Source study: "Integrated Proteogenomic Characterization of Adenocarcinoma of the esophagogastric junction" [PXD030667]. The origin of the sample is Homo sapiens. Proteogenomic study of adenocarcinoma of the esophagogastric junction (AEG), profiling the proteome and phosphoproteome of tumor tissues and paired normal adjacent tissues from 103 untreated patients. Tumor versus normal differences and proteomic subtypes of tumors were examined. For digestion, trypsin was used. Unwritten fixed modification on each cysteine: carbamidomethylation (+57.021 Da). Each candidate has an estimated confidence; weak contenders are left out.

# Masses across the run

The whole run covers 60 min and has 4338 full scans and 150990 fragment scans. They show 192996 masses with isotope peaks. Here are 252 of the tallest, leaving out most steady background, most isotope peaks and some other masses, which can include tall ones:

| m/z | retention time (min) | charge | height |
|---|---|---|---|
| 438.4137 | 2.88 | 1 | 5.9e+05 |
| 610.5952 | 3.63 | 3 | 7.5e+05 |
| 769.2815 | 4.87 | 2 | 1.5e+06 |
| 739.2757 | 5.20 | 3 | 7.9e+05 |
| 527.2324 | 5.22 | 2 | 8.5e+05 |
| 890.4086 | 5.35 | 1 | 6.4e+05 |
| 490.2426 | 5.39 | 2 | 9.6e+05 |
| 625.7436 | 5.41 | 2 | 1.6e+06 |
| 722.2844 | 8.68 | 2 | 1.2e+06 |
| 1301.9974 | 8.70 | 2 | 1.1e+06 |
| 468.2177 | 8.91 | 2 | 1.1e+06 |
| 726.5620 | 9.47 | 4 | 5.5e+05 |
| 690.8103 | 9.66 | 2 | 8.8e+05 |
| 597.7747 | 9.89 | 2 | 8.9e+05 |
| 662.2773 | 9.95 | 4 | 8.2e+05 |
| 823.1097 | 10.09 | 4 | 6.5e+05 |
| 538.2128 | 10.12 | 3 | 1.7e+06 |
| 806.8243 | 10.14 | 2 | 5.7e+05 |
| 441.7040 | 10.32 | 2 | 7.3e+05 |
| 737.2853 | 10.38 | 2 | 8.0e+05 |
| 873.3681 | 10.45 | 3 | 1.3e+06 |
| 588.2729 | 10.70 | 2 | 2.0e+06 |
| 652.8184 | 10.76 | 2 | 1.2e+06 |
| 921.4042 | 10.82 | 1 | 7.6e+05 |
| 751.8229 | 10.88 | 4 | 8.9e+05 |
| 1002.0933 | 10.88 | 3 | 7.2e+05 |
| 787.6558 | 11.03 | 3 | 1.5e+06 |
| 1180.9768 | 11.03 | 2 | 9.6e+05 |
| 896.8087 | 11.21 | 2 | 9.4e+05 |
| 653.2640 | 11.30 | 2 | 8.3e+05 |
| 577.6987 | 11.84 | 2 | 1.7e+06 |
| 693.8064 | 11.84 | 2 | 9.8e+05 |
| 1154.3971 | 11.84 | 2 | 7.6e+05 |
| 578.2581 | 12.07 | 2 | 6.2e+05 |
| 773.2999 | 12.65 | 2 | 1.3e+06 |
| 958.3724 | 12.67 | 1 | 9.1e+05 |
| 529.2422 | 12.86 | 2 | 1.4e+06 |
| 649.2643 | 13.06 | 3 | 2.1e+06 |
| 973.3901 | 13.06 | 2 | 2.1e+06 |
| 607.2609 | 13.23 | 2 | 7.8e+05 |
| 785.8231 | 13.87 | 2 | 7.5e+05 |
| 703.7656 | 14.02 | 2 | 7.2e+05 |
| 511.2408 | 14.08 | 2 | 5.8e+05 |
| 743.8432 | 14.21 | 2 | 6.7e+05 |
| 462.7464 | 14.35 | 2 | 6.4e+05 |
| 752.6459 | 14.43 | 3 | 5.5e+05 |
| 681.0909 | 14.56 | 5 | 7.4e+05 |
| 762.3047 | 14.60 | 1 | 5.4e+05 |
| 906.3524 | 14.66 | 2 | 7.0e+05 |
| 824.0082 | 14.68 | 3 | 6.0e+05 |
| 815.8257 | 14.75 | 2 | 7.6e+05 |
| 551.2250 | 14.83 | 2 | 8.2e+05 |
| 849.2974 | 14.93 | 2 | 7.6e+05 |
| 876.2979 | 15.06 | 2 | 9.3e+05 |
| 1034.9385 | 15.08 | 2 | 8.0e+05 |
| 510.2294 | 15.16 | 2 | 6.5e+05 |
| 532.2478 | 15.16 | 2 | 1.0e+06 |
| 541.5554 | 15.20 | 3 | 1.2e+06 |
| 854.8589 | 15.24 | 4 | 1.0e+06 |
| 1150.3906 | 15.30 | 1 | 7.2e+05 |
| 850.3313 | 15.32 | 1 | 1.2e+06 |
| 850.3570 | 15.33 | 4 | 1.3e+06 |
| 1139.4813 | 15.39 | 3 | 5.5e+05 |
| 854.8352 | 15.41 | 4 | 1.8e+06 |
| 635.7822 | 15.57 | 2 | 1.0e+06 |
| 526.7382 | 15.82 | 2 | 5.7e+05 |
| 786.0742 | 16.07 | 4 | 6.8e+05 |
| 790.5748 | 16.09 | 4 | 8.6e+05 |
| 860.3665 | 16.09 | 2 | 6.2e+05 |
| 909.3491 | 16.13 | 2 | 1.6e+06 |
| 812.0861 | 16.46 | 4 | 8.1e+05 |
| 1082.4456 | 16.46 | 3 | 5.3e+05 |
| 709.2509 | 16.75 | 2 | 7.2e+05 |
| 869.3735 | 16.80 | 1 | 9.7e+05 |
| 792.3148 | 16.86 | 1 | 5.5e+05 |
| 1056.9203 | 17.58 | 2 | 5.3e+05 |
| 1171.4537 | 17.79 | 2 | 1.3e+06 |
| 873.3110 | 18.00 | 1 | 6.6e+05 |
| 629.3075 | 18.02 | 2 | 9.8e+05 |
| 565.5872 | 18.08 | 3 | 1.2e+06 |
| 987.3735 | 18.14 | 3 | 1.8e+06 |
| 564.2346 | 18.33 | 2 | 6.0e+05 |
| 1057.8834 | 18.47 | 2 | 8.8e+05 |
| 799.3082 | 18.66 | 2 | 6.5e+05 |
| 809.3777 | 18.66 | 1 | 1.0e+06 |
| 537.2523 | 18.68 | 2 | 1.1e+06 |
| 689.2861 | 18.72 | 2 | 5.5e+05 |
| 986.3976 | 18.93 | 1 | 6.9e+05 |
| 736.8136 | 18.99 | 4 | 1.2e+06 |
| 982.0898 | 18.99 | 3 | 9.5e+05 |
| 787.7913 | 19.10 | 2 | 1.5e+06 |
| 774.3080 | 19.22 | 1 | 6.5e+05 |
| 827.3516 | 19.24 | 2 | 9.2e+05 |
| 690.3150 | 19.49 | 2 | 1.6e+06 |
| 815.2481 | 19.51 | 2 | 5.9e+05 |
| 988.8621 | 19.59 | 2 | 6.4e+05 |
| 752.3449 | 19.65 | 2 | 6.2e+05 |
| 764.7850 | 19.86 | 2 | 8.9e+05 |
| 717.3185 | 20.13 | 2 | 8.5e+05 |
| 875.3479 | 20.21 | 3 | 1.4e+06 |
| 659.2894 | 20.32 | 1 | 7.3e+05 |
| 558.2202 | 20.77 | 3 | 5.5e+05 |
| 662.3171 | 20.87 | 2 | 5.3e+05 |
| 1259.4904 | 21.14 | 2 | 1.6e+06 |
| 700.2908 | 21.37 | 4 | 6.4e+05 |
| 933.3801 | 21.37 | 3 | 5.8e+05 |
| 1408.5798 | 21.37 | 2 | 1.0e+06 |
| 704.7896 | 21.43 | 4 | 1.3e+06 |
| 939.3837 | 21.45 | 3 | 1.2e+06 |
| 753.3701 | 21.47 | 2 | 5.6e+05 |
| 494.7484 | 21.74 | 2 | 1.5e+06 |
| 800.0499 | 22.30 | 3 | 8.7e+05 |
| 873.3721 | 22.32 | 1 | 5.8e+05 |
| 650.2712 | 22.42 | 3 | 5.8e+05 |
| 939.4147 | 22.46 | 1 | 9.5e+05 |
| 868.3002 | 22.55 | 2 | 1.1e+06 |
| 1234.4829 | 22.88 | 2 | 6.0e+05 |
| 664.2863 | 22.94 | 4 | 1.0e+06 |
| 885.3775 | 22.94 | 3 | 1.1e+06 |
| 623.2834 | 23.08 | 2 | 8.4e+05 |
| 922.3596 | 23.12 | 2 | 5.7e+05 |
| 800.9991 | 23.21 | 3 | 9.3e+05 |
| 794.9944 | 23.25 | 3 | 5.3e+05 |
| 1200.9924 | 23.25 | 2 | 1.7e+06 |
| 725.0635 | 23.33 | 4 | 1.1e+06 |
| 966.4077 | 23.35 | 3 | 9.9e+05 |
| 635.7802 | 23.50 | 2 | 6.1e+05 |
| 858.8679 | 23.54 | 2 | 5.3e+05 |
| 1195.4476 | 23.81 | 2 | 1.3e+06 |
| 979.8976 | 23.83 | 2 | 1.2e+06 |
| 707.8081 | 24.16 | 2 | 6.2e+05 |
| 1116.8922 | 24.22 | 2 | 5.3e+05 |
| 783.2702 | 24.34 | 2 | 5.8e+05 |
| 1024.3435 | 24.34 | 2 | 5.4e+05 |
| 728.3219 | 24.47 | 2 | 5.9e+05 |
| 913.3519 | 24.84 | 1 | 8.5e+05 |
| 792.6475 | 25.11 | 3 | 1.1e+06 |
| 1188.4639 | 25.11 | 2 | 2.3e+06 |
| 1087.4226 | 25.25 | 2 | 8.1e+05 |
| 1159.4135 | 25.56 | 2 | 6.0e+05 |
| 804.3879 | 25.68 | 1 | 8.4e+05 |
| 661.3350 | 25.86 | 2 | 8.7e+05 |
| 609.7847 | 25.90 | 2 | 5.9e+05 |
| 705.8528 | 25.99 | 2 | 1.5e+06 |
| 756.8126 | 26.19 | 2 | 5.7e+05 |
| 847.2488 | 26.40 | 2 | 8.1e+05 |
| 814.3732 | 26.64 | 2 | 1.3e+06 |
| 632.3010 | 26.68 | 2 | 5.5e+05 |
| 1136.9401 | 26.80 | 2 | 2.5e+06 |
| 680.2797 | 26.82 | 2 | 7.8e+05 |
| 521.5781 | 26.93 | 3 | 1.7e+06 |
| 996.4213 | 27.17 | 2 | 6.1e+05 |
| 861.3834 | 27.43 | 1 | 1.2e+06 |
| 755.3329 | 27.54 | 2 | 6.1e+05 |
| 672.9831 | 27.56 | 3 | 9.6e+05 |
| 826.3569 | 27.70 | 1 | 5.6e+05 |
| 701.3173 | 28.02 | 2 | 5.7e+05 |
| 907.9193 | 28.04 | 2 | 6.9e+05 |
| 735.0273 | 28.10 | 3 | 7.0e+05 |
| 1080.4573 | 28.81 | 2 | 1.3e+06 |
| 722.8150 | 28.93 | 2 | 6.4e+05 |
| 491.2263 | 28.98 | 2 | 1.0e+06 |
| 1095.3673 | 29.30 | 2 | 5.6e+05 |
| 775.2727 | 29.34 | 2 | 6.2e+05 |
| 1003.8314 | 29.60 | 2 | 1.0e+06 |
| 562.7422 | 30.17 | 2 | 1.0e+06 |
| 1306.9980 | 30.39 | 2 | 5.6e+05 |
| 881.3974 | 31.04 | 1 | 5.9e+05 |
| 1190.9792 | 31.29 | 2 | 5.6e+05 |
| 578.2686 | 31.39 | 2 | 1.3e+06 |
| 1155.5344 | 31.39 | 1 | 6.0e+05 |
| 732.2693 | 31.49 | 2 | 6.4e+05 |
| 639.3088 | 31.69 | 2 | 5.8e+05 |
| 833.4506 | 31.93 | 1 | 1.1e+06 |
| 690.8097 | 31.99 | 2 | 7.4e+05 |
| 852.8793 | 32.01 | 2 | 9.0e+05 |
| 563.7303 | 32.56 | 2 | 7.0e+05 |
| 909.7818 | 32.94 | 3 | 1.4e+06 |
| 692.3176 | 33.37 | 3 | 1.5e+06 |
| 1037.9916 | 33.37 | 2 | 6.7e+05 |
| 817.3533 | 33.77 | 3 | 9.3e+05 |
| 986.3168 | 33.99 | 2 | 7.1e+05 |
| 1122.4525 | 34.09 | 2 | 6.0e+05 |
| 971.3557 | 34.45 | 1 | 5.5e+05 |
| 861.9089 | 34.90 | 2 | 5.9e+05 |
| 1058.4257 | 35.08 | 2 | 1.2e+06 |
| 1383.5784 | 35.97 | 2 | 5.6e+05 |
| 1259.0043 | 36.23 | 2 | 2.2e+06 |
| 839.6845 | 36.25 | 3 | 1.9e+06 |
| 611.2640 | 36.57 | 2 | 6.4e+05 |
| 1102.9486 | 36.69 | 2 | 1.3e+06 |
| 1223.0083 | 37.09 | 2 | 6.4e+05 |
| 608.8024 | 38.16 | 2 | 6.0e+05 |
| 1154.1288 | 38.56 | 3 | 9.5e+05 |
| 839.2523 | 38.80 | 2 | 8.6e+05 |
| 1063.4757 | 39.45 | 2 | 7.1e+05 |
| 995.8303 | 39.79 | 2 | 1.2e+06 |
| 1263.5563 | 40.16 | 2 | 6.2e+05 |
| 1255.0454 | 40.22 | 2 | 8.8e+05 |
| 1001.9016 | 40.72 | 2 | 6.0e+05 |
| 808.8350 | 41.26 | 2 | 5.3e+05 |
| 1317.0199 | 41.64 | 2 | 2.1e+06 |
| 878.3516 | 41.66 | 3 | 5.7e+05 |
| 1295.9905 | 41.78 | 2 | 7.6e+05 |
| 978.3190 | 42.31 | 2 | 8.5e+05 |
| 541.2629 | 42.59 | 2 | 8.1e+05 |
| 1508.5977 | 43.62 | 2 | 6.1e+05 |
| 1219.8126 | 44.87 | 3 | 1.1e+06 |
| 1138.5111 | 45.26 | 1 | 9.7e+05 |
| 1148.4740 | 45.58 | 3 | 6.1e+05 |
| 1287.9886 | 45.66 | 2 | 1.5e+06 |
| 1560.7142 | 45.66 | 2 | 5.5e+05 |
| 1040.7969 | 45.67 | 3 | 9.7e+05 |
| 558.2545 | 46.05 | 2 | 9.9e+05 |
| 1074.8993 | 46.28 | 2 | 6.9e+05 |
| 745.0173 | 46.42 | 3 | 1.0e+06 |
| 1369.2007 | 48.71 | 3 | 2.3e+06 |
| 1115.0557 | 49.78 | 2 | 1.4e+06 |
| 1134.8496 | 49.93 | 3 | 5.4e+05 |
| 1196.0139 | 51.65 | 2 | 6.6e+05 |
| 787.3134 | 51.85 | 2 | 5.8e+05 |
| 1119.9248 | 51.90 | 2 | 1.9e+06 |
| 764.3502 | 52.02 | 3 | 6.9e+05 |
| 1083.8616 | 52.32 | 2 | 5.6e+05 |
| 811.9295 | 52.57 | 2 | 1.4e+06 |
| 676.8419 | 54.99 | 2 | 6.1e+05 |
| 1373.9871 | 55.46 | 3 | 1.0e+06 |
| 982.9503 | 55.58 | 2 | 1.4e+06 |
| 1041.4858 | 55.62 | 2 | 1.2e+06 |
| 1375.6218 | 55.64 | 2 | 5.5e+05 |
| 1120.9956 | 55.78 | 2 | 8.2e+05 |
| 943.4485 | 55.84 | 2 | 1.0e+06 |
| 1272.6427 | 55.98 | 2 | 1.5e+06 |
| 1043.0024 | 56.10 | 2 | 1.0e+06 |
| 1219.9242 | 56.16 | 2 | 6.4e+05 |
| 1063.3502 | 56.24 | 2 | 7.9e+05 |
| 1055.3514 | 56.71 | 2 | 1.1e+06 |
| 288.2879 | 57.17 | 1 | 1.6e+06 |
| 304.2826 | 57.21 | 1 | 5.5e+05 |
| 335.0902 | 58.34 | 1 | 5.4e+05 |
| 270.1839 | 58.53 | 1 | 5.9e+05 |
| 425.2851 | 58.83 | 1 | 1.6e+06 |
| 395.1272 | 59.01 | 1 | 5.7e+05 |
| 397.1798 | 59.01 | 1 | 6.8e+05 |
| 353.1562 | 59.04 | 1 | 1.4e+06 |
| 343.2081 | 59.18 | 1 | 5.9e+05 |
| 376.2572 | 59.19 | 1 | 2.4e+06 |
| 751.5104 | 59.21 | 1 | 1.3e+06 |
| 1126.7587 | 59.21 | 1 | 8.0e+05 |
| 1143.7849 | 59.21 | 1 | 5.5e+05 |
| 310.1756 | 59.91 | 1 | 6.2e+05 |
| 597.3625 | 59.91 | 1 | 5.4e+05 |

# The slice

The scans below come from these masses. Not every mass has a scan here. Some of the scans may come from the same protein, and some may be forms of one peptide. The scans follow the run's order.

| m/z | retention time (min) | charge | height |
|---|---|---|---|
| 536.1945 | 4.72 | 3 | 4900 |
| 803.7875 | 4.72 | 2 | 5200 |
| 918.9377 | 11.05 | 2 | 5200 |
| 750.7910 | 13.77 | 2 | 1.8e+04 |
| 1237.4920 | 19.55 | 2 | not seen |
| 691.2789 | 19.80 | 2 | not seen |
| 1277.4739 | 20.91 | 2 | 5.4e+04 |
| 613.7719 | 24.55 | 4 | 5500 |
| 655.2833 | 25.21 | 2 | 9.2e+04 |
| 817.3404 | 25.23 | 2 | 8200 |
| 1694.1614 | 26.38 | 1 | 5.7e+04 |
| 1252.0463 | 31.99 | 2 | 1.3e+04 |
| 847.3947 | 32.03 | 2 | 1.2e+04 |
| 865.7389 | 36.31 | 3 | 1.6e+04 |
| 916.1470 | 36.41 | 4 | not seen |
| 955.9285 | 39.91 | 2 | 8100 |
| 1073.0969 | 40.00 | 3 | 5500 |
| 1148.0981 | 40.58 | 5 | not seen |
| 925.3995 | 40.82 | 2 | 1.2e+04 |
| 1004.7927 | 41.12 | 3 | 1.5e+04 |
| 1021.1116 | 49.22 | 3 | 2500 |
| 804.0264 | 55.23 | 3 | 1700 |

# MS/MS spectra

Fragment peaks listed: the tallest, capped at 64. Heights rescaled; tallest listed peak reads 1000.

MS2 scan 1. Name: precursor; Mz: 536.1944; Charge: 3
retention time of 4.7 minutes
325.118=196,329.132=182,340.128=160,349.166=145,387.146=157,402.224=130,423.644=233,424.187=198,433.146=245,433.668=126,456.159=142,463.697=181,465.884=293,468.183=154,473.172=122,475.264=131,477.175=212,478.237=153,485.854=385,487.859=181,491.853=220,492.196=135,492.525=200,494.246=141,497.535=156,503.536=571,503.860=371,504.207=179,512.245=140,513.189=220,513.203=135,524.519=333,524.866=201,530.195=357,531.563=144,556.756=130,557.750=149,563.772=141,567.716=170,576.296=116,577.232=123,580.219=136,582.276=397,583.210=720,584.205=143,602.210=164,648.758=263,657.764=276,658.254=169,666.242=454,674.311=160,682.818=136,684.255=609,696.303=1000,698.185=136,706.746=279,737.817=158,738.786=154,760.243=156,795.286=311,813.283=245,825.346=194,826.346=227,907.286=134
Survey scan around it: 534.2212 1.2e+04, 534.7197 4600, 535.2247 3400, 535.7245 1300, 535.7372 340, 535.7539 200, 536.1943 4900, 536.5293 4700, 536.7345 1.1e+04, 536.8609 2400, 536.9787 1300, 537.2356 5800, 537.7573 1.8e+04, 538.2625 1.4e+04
Suggested sequence: GHGSEDTEDS(ph)AEHR
Chance of being right: 90%
Fragment ions: y6-98 696.30 | b6 583.21 | b7 684.26 | precursor-98^3 503.54 | b7-18 666.24 | precursor-18^3 530.20 | b8-18 795.29 | y12^2 706.75 | y12-98^2 657.76 | b8 813.28 | y3-17 424.19 | y7-98 825.35 | y8-98^2 463.70 | y5^2 340.13 | b5 468.18 | y4-18 494.25 | y4 512.25

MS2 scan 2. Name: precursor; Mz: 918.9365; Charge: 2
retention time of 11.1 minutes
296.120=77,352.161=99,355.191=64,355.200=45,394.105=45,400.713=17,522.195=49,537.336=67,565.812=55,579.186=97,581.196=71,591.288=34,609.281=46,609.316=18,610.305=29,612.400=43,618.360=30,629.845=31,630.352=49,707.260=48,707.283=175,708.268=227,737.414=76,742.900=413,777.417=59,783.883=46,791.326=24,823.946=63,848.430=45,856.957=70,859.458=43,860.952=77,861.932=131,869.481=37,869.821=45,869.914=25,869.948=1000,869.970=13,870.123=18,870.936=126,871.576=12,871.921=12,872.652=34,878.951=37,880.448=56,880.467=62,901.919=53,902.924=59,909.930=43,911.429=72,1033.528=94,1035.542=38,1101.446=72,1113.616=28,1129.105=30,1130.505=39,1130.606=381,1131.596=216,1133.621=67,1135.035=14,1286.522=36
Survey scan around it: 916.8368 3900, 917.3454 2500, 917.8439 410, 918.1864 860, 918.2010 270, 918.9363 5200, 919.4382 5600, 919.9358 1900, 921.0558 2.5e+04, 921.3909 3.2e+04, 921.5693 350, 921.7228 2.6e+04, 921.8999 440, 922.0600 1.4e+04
Suggested sequence: ANS(ph)PEKPPEAGAAHKPR
Chance of being right: 90%
Fragment ions: precursor-98^2 869.95 | y14^2 742.90 | y11 1130.61 | b6 707.28 | b4-98 352.16 | b5 579.19 | b10 1101.45 | y4 537.34 | y15-98^2 777.42 | y11^2 565.81 | S(ph)PEK internal 522.20 | PEK internal 355.20 | S(ph)PE internal 394.11 | precursor-18^2 909.93 | y12^2 629.85

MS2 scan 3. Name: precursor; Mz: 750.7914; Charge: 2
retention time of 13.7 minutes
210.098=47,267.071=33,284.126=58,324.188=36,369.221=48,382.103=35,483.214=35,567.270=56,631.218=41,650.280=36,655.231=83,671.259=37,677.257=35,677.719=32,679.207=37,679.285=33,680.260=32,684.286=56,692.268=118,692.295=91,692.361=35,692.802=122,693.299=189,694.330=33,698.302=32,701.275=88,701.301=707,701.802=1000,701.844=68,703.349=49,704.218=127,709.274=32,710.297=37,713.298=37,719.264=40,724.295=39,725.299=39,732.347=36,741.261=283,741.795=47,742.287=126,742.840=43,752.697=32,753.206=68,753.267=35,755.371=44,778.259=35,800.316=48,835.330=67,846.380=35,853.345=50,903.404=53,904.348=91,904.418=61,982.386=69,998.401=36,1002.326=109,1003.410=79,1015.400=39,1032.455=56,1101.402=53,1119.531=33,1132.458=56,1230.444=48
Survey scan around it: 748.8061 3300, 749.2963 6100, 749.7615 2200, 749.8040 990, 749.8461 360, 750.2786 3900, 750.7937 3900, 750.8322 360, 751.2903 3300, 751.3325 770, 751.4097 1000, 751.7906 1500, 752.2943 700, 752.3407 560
Suggested sequence: S(ph)VDSEGNQNEDVK
Chance of being right: 95%
Fragment ions: precursor-98^2 701.80 | precursor-17^2 742.29 | b3-98 284.13 | y9 1032.46 | y8 903.40 | precursor-18^2 741.80 | b7-98 671.26 | y6 732.35 | y7 846.38 | b3 382.10 | b2 267.07

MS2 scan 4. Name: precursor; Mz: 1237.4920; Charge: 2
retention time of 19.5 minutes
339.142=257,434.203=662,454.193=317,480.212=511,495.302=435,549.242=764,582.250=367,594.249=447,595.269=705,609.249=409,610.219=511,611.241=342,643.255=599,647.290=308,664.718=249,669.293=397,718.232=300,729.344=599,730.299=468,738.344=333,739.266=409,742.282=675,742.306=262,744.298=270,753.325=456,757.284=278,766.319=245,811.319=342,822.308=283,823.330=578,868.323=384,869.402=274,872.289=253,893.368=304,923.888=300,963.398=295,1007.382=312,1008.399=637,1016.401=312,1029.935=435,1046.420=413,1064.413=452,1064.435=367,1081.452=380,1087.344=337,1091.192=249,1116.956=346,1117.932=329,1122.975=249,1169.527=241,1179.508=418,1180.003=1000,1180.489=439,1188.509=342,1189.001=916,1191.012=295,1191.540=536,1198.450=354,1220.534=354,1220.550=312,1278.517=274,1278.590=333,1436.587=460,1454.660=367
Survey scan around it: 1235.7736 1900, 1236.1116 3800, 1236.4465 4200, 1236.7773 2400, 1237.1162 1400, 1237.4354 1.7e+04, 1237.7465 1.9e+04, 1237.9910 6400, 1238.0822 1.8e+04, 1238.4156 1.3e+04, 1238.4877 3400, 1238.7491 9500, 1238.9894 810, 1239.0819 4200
Suggested sequence: GGGAGGSS(ph)VGTGGGGTGGVGGGAGSEDSGDR
Chance of being right: 60%
Alternatives: GGGAGGS(ph)SVGTGGGGTGGVGGGAGSEDSGDR (20%)
Fragment ions (top candidate): precursor-98^2 iso1 1189.00 | y4 434.20 | y12 1064.41 | y29^2 1180.49 | y12-18 1046.42 | b10-98 669.29 | b11 868.32 | y14 1220.53 | precursor-98^2 1188.51 | y11 1007.38 | y9 893.37 | y23-17^2 923.89 | y8 822.31 | b6-18 339.14 | y19-18^2 766.32

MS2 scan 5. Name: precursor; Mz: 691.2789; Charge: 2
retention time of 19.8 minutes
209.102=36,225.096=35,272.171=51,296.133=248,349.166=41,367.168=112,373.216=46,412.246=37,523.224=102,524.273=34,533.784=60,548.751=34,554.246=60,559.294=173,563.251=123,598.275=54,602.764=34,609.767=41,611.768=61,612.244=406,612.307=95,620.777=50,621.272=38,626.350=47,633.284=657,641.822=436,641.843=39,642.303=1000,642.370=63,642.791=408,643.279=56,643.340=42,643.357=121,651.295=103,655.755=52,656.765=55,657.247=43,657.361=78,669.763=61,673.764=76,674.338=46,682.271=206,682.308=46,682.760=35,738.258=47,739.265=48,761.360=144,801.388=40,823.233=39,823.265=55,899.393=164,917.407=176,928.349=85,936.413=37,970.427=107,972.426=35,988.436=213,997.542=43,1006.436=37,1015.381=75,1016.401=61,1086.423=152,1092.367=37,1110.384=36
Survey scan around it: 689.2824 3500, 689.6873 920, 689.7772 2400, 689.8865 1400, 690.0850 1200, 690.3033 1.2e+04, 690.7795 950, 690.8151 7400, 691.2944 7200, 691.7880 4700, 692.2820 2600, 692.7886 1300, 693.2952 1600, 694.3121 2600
Suggested sequence: ASHASS(ph)SDWTPR
Chance of being right: 90%
Alternatives: ASHAS(ph)SSDWTPR (5%)
Fragment ions (top candidate): y10^2 612.24 | b3 296.13 | y9-98 988.44 | precursor-18^2 682.27 | y8-98 917.41 | y4 559.29 | y9 1086.42 | y6 761.36 | y10-98^2 563.25 | b4 367.17 | b6-98 523.22 | y7 928.35 | y8 1015.38 | b8 823.27 | y11^2 655.76 | y2 272.17 | y3 373.22 | b4-18 349.17 | b10-18 1092.37 | HA internal 209.10 | b10 1110.38 | precursor-17^2 682.76 | SH internal 225.10

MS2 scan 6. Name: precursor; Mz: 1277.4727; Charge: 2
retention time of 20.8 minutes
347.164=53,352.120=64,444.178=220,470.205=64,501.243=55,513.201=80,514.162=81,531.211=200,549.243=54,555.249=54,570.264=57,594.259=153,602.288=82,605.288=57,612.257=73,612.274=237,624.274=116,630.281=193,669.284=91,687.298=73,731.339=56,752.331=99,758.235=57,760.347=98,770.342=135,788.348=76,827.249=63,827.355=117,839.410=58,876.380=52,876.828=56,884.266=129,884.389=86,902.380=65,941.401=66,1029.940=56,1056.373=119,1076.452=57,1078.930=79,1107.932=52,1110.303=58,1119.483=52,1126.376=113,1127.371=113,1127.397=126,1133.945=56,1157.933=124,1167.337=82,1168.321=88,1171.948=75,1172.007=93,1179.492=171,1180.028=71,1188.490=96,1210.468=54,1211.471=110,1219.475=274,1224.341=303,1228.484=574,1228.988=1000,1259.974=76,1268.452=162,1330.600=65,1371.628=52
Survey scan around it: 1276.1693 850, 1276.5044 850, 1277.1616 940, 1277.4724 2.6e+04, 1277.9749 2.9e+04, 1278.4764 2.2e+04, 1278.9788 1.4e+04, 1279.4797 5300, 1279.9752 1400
Suggested sequence: GGGAGGSSVGTGGGGTGGVGGGAGS(ph)EDS(ph)GDR
Chance of being right: 99%
Fragment ions: precursor-98^2 iso1 1228.99 | precursor-98^2 1228.48 | y12 1224.34 | b9-18 612.27 | b7 444.18 | b8 531.21 | b9 630.28 | precursor-18^2 1268.45 | b11-18 770.34 | y8-98 884.27 | b12-18 827.36 | y12-98 iso1 1127.37 | y12-98 1126.38 | a11 760.35 | b10-18 669.28 | b13-18 884.39 | y11 1167.34 | a9 602.29 | y4 514.16 | b8-18 513.20 | y26-98^2 1078.93 | b11 788.35 | b10 687.30 | b14-18 941.40 | b13 902.38 | b19 1330.60 | y7-98 827.25 | y10 1110.30 | y6 758.24 | y3 347.16

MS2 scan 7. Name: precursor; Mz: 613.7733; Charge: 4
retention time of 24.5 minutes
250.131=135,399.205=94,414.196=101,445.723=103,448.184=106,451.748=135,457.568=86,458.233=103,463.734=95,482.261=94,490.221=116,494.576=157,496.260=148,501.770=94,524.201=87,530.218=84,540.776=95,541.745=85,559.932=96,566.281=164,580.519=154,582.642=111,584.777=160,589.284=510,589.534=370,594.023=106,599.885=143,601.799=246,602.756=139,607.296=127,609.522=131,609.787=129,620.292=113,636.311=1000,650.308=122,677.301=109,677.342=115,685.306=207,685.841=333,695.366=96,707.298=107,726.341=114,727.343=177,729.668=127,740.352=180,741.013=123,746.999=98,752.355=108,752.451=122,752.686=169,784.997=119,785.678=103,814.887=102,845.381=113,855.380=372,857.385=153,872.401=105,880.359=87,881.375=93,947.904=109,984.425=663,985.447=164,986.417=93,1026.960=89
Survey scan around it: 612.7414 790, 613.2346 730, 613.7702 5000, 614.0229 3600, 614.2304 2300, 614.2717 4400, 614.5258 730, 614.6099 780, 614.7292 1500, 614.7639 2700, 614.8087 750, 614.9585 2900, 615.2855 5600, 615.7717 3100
Suggested sequence: VPREEDEEVS(ph)AELGHQAPSHR
Chance of being right: 99%
Fragment ions: y12-98^2 636.31 | b8 984.43 | precursor-98^4 589.28 | b7 855.38 | precursor-98^4 iso1 589.53 | y13-98^2 685.84 | y11^2 601.80 | y12^2 685.31 | y10^2 566.28 | y4 496.26 | precursor-17^4 609.52 | y20^3 785.00 | y13^3 490.22 | y6-18 677.34 | b6 726.34 | y8-17 872.40 | y15-98^2 814.89 | y6 695.37 | b4 482.26 | y9^2 501.77 | y3 399.21 | REED internal 530.22

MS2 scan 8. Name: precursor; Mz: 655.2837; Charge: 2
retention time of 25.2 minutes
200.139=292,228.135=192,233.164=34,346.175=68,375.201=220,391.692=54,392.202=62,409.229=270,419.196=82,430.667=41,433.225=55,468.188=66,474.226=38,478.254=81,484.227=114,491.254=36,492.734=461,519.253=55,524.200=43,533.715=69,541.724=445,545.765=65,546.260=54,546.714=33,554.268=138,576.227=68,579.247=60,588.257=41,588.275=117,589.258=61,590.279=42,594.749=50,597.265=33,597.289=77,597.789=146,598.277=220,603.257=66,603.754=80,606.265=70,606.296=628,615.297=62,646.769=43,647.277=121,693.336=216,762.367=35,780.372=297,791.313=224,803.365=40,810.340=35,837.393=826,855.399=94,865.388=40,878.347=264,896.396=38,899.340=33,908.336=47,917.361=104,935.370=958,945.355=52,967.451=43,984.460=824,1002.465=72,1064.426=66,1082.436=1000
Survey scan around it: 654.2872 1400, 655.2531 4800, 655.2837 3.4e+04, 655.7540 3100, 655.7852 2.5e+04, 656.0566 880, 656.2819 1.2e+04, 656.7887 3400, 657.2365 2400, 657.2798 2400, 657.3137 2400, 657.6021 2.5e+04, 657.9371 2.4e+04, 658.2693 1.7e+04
Suggested sequence: NIFGSSQS(ph)PHR
Chance of being right: 99%
Fragment ions: y9 1082.44 | y8 935.37 | y8-98 837.39 | y9-98 984.46 | y9-98^2 492.73 | y9^2 541.72 | y7-98 780.37 | a2 200.14 | y3 409.23 | y7 878.35 | y6 791.31 | b3 375.20 | y6-98 693.34 | b2 228.14 | b6-18 588.28 | y8-18 917.36 | y8-98^2 419.20 | y4-98 478.25 | y4 576.23 | y8^2 468.19 | y9-18 1064.43 | y3-17 392.20 | b6-17 589.26 | b5 519.25 | precursor-17^2 646.77 | y7-18^2 430.67 | b8-98 803.37

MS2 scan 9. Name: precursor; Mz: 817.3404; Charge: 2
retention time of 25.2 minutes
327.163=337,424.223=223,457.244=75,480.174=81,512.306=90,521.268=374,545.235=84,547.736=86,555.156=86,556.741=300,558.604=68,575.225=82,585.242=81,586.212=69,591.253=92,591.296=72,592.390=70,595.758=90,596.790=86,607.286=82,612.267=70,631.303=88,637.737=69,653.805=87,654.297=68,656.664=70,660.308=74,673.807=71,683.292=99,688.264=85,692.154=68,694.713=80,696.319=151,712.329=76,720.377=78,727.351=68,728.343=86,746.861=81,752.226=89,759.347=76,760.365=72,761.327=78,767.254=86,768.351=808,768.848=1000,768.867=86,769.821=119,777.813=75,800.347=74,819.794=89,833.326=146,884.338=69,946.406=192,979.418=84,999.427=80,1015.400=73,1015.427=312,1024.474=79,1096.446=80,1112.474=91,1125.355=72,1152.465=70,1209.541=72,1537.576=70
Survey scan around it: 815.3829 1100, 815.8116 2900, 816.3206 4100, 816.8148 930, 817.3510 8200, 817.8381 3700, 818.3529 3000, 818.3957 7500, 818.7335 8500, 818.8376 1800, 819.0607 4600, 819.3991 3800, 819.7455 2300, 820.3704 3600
Suggested sequence: TDSREDEIS(ph)PPPPN
Chance of being right: 99%
Fragment ions: precursor-98^2 iso1 768.85 | precursor-98^2 768.35 | y5 521.27 | y3 327.16 | b9-98 1015.43 | b10-98^2 556.74 | y4 424.22 | b8 946.41 | b7 833.33 | b10-98 1112.47 | b12-98^2 653.81 | y6 688.26 | y12-98^2 660.31 | b11-98 1209.54

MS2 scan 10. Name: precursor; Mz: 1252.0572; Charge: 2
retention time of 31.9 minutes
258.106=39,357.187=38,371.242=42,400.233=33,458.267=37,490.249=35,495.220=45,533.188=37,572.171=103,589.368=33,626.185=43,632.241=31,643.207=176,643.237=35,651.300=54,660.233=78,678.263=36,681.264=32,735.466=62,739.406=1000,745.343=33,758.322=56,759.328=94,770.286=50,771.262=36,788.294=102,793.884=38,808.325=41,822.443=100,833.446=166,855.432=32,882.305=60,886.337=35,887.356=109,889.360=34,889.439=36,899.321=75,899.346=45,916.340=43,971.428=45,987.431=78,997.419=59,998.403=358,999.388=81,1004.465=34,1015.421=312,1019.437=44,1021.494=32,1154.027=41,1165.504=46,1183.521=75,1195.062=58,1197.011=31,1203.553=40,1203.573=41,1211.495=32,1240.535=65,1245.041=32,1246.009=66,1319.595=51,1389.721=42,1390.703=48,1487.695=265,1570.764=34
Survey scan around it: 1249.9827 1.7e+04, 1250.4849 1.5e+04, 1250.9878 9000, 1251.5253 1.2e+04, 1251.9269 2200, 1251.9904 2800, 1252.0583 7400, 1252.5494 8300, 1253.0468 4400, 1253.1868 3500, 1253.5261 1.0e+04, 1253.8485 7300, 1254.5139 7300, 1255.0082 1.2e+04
Suggested sequence: unidentified

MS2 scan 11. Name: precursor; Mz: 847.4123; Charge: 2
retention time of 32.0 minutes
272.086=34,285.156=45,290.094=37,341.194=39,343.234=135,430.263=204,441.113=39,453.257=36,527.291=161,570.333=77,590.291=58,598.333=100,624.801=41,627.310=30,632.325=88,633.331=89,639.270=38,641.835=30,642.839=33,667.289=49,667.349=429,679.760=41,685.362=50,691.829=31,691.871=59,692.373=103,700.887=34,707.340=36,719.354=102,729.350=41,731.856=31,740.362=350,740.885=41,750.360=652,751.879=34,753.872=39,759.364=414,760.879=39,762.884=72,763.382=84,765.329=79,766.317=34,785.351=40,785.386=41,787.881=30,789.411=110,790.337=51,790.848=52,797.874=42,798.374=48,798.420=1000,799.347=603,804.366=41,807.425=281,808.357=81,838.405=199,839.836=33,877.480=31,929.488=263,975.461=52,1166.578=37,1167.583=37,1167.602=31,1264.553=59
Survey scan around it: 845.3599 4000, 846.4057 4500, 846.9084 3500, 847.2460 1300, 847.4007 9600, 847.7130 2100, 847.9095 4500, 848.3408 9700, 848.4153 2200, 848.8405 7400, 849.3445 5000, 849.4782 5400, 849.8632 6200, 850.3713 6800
Suggested sequence: VDVGRAS(ph)PLSSDSPVK
Chance of being right: 99%
Fragment ions: precursor-98^2 798.42 | b7-98 667.35 | y14^2 740.36 | y9 929.49 | y4 430.26 | precursor-18^2 838.41 | b5 527.29 | y3 343.23 | y7 719.35 | b6 598.33 | y6 632.33 | b7 765.33 | a6 570.33 | b12 1264.55 | b9 975.46 | b13-18^2 667.29 | y15^2 iso1 798.37 | y15^2 797.87 | b12-98 iso1 1167.58 | b12-98 1166.58 | y14-17^2 731.86 | b9-98 877.48 | y13-98^2 641.84 | b13-98^2 627.31

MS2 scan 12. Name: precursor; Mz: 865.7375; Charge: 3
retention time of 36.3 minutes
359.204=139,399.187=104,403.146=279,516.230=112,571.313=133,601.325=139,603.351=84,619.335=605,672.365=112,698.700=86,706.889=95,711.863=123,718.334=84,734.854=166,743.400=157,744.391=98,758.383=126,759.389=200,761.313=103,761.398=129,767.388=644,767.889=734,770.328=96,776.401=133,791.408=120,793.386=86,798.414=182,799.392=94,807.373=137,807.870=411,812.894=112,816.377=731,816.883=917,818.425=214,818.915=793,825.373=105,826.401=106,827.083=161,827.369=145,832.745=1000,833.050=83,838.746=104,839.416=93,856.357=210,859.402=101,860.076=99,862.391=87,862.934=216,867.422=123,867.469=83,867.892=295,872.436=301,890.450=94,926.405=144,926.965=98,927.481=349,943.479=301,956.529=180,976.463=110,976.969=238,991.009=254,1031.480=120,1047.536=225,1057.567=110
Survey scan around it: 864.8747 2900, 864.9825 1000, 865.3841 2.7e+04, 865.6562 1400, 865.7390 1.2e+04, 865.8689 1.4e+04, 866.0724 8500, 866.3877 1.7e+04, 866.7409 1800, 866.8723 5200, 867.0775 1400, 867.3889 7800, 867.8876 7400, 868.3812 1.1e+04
Suggested sequence: unknown

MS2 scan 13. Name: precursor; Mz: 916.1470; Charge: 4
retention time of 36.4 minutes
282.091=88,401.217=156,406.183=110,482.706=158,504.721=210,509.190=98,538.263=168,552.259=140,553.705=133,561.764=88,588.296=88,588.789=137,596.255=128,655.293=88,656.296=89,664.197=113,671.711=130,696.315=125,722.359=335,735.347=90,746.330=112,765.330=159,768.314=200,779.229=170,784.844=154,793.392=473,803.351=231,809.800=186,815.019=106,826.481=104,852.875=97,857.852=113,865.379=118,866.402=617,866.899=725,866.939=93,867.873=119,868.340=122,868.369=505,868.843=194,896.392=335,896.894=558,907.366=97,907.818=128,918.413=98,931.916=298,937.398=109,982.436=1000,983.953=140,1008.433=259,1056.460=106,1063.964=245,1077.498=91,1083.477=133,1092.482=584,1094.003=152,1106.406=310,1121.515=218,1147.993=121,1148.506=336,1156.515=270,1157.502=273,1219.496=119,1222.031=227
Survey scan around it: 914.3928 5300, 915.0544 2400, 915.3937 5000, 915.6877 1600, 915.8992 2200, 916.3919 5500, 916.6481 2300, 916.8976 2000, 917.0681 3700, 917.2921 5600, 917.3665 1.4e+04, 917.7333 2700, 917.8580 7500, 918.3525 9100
Suggested sequence: TSLS(ph)QDHDAALMQGYTASVDSTHQEDAPSHPER
Chance of being right: 40%
Alternatives: TS(ph)LSQDHDAALMQGYTASVDSTHQEDAPSHPER (35%); T(ph)SLSQDHDAALMQGYTASVDSTHQEDAPSHPER (15%)
Fragment ions (top candidate): y18^2 982.44 | y20^2 1092.48 | y16^2 iso1 896.89 | y7 793.39 | y10-17 1148.51 | y16^2 896.39 | y6 722.36 | b10 1106.41 | y17^2 931.92 | y21^2 1156.52 | b10-98 1008.43 | y19^2 1063.96 | y14^2 803.35 | y22^2 1222.03 | b11-98 1121.52 | b10-98^2 504.72 | b14^2 768.31 | y4 538.26 | y3 401.22 | y20-18^2 1083.48 | b10^2 553.71 | y21-17^2 1147.99 | b11 1219.50 | b9-98 937.40 | y22^3 815.02 | b9-18^2 509.19 | y15^2 852.88 | y18^3 655.29

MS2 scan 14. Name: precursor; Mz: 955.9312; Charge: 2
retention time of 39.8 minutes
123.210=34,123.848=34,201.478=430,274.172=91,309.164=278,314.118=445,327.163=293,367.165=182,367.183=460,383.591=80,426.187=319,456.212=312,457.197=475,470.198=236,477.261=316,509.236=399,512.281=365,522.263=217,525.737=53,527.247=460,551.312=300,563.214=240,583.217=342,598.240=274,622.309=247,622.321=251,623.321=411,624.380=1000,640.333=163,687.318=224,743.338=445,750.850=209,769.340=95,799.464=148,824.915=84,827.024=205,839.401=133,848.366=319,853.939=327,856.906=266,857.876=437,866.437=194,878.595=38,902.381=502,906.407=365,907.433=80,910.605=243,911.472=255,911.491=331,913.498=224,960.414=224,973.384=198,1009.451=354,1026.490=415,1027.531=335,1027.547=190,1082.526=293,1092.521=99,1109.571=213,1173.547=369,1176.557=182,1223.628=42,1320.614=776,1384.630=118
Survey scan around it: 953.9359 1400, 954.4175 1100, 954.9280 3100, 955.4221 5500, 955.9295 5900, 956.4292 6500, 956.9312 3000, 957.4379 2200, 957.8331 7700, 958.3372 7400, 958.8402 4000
Suggested sequence: TPQEAIM(ox)DGTEIAVS(ph)PR
Chance of being right: 90%
Fragment ions: y6-98 624.38 | y12-64 1320.61 | b8 902.38 | b5 527.25 | b5-18 509.24 | y11-98 1173.55 | y9 1009.45 | y9-98 911.49 | y15-17^2 848.37 | b4 456.21 | b3 327.16 | b6-18 622.32 | b6 640.33 | y12 1384.63 | b7-18 769.34

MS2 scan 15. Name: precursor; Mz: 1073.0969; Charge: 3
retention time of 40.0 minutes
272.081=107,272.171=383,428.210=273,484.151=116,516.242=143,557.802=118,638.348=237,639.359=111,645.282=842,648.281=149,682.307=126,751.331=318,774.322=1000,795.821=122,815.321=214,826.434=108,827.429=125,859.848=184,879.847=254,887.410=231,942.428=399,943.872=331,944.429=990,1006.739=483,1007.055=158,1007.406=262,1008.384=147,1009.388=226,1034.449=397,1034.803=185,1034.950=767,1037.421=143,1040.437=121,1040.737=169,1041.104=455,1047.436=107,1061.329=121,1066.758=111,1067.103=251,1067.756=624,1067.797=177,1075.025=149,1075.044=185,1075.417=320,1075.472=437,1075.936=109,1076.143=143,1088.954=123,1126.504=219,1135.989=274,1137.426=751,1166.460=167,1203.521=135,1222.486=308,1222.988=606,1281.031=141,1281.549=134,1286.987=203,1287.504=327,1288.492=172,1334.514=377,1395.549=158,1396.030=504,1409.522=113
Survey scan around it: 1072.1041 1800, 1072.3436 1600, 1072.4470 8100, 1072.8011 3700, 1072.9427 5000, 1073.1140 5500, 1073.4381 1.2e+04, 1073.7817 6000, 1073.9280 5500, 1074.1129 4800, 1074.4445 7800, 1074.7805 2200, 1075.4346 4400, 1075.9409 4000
Suggested sequence: AEVGAPLS(ph)PDHSEEEEEEEEGLEEDEPR
Chance of being right: 75%
Alternatives: AEVGAPLSPDHS(ph)EEEEEEEEGLEEDEPR (15%)
Fragment ions (top candidate): y6 774.32 | y8 944.43 | y5 645.28 | b20^2 1137.43 | b22^2 iso1 1222.99 | y2 272.17 | b17^2 943.87 | b22^2 1222.49 | b5 428.21 | precursor-18^3 1067.10 | b7 638.35 | y7 887.41 | b23^2 1286.99 | y14^2 859.85 | y23^2 1395.55 | b18^2 1008.38 | y4 516.24 | precursor-98^3 1040.44

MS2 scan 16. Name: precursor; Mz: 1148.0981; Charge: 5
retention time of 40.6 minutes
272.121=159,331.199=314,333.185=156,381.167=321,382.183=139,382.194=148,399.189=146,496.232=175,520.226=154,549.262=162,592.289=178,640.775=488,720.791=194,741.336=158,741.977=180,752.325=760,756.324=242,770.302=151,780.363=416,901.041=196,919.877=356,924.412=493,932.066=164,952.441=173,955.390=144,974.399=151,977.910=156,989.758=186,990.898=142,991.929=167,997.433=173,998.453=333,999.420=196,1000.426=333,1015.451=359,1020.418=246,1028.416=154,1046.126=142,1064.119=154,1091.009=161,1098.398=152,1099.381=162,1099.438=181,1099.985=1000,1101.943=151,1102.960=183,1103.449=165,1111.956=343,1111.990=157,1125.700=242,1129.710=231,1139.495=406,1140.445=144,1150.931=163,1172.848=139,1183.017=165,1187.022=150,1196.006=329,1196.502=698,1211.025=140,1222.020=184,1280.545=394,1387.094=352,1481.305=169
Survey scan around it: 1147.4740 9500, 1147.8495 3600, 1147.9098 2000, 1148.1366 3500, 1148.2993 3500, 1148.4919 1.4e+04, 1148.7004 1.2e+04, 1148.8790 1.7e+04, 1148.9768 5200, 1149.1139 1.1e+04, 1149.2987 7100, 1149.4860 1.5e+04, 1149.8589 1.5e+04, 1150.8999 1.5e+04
Suggested sequence: unassigned

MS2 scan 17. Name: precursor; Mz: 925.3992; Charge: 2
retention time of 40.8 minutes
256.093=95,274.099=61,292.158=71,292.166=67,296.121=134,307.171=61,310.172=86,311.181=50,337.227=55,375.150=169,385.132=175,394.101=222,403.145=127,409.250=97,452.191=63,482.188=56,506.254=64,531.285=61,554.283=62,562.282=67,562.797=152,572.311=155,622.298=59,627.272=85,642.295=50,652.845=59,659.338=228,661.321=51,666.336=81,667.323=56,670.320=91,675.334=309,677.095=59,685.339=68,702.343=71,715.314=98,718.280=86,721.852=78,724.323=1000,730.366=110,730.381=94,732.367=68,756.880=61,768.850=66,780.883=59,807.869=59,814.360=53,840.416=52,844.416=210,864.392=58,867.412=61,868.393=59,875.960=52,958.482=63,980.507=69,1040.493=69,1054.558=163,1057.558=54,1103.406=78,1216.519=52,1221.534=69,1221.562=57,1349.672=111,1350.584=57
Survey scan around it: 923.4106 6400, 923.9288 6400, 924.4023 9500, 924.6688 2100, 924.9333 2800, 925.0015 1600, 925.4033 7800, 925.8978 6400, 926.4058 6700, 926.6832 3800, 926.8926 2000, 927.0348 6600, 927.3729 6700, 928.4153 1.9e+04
Suggested sequence: ADSEPES(ph)PLNASYVYK
Chance of being right: 99%
Fragment ions: y12^2 724.32 | y12-98^2 675.33 | y5 659.34 | PES(ph) internal 394.10 | y7 844.42 | b4-18 385.13 | a4 375.15 | y9 1054.56 | y4 572.31 | b4 403.15 | y12-98 1349.67 | y12-18^2 715.31 | y3 409.25 | b3-18 256.09 | y6 730.38 | y2 310.17 | PES(ph)PLN internal 718.28 | b10-17 1103.41 | y2-18 292.17 | y10-98^2 562.28 | b3 274.10 | y10 1221.56 | y11 1350.58 | b5-18 482.19

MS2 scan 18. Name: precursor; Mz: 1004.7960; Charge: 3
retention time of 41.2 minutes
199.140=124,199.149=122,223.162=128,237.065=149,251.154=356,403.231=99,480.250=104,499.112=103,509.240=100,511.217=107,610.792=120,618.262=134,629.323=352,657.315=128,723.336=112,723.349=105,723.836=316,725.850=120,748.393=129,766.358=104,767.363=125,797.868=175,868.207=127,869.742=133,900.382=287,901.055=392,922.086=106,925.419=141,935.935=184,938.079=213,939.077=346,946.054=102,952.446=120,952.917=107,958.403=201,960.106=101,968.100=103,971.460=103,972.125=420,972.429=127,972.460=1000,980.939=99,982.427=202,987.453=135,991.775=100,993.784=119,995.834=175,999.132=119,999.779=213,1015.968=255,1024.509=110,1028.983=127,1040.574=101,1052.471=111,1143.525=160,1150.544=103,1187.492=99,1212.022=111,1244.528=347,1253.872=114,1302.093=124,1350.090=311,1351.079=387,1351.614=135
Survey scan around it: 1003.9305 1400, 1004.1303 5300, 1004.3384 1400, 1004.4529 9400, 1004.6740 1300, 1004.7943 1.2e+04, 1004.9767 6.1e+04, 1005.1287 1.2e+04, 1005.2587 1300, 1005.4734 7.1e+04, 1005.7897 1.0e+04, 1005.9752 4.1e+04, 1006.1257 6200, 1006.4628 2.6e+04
Suggested sequence: HISESCPFPSPGGQLAEVHSVS(ph)PEQGAK
Chance of being right: 75%
Alternatives: HISESCPFPSPGGQLAEVHS(ph)VSPEQGAK (10%)
Fragment ions (top candidate): precursor-98^3 iso1 972.46 | precursor-98^3 972.13 | y6 629.32 | b19^2 1015.97 | y9 982.43 | b8 958.40 | y18^2 935.94 | b15^2 797.87 | b22-98^2 1143.53 | y14^2 766.36 | y4 403.23

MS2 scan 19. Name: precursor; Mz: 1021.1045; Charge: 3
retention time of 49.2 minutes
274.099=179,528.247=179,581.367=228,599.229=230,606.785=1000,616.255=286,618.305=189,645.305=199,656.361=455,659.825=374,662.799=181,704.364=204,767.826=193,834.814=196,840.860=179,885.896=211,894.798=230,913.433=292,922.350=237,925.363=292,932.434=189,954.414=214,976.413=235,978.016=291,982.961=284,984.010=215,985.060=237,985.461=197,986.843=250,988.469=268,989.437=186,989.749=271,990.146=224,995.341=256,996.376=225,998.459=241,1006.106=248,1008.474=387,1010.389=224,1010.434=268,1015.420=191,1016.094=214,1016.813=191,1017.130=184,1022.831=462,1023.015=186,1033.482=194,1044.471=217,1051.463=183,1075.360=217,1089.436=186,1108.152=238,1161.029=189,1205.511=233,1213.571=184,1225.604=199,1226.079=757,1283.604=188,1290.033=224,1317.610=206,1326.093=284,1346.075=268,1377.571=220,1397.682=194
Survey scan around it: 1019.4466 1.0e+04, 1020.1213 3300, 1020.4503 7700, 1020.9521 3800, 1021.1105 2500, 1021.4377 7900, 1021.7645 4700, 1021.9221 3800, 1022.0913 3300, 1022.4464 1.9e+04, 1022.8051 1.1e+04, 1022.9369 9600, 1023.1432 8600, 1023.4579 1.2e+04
Suggested sequence: AELGS(ph)WSSQEHLEWEPACQTPQPSAR
Chance of being right: 25%
Alternatives: AELGSWS(ph)SQEHLEWEPACQTPQPSAR (20%); AELGSWSS(ph)QEHLEWEPACQTPQPSAR (10%)
Fragment ions (top candidate): y11^2 606.79 | b15^2 925.36 | precursor-98^3 988.47 | y22^2 1346.08 | y9 1044.47 | y24^3 954.41 | b13^2 767.83 | precursor-17^3 1015.42 | y20-17^2 1161.03 | b18^2 1089.44 | y12-17^2 662.80

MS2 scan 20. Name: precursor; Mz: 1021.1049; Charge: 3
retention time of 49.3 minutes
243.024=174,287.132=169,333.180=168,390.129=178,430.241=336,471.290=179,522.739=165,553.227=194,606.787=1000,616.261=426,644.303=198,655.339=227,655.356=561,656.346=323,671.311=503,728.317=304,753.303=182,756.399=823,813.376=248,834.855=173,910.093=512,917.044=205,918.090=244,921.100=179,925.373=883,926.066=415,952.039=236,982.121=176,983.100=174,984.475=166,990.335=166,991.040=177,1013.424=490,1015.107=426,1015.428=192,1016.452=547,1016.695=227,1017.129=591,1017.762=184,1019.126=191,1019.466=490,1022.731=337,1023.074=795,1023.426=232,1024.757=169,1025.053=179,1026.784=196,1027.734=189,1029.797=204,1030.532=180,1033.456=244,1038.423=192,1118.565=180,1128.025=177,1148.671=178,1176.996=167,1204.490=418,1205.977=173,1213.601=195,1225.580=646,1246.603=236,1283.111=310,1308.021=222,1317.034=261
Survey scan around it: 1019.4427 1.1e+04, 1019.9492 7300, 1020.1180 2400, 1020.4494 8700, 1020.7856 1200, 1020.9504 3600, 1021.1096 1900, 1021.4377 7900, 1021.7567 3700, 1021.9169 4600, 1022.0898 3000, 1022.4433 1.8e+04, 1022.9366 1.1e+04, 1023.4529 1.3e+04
Suggested sequence: AELGSWSS(ph)QEHLEWEPACQTPQPSAR
Chance of being right: 40%
Alternatives: AELGSWS(ph)SQEHLEWEPACQTPQPSAR (35%); AELGS(ph)WSSQEHLEWEPACQTPQPSAR (15%)
Fragment ions (top candidate): y11^2 606.79 | b15^2 925.37 | y7 756.40 | y6 655.36 | y12^2 671.31 | precursor-18^3 1015.11 | y4 430.24 | b22-17^2 1308.02 | b6 644.30 | precursor-17^3 1015.43 | y9^2 522.74

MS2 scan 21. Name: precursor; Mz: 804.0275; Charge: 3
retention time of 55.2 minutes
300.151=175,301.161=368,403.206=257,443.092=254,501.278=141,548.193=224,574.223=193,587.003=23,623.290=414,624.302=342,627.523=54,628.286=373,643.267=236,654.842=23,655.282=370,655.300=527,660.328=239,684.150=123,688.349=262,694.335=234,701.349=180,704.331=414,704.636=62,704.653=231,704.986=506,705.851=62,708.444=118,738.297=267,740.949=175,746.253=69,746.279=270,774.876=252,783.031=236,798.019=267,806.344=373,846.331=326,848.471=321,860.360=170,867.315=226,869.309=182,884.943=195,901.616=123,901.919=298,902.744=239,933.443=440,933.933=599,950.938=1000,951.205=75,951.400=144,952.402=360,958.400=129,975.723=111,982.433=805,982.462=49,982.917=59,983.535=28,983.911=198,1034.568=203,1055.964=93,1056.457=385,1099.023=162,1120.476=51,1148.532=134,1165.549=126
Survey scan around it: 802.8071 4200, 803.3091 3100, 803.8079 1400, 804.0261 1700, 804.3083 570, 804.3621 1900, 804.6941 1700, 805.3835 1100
Suggested sequence: GLEFPM(ox)TDLDM(ox)LS(ph)PIHTPQR
Chance of being right: 70%
Fragment ions: y16^2 982.43 | y16-98^2 933.44 | y7 848.47 | precursor-18^3 798.02 | b3 300.15 | y4 501.28 | y17^2 1055.96 | y18^2 1120.48

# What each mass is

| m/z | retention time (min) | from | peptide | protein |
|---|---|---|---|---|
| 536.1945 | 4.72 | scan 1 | GHGSEDTEDS(ph)AEHR | HRC |
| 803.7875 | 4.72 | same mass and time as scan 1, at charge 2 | GHGSEDTEDS(ph)AEHR | HRC |
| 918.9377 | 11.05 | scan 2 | ANS(ph)PEKPPEAGAAHKPR | LRWD1 |
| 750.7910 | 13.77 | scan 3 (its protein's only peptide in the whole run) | S(ph)VDSEGNQNEDVK | SYT10 (rests on one peptide) |
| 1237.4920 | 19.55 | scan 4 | GGGAGGSS(ph)VGTGGGGTGGVGGGAGSEDSGDR (uncertain) | RING1, if the peptide is right |
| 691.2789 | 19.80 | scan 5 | ASHASS(ph)SDWTPR (site uncertain) | SIRT1 |
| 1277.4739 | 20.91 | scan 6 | GGGAGGSSVGTGGGGTGGVGGGAGS(ph)EDS(ph)GDR | RING1 |
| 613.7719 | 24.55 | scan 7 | VPREEDEEVS(ph)AELGHQAPSHR | HRC |
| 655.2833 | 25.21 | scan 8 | NIFGSSQS(ph)PHR | RAB44 |
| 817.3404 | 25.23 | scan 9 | TDSREDEIS(ph)PPPPN | PRKAR1A |
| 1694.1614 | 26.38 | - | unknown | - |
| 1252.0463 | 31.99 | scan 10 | unknown | - |
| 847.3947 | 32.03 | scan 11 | VDVGRAS(ph)PLSSDSPVK | C2CD2 |
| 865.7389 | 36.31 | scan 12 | unknown | - |
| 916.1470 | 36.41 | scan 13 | TSLS(ph)QDHDAALMQGYTASVDSTHQEDAPSHPER (site uncertain) | C2CD2 |
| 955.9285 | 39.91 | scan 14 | TPQEAIM(ox)DGTEIAVS(ph)PR | RING1 |
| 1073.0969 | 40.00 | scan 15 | AEVGAPLS(ph)PDHSEEEEEEEEGLEEDEPR (site uncertain) | HRC |
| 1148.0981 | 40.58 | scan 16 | unknown | - |
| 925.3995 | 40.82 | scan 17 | ADSEPES(ph)PLNASYVYK | DDX59 |
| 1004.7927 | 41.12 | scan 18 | HISESCPFPSPGGQLAEVHSVS(ph)PEQGAK (site uncertain) | DDX59 |
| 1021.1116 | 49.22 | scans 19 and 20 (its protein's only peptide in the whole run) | AELGSWSS(ph)QEHLEWEPACQTPQPSAR (site uncertain) | KIFC3 (rests on one peptide) |
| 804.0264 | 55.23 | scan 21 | GLEFPM(ox)TDLDM(ox)LS(ph)PIHTPQR (uncertain) | TOM1, if the peptide is right |

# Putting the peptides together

- Scans 1, 7 and 15: 3 peptides of Sarcoplasmic reticulum histidine-rich calcium-binding protein (HRC, P23327). These scans cover residues 136-149, 422-442 and 556-583 of its 699 residues.
- Scans 6 and 14: 2 peptides of E3 ubiquitin-protein ligase RING1 (RING1, Q06587). These scans cover residues 24-40 and 205-235 of its 406 residues. Scan 4 may belong here too.
- Scans 11 and 13: 2 peptides of C2 domain-containing protein 2 (C2CD2, Q9Y426). These scans cover residues 429-444 and 521-553 of its 696 residues.
- Scans 17 and 18: 2 peptides of Probable ATP-dependent RNA helicase DDX59 (DDX59, Q5T1V6). These scans cover residues 55-82 and 154-169 of its 619 residues.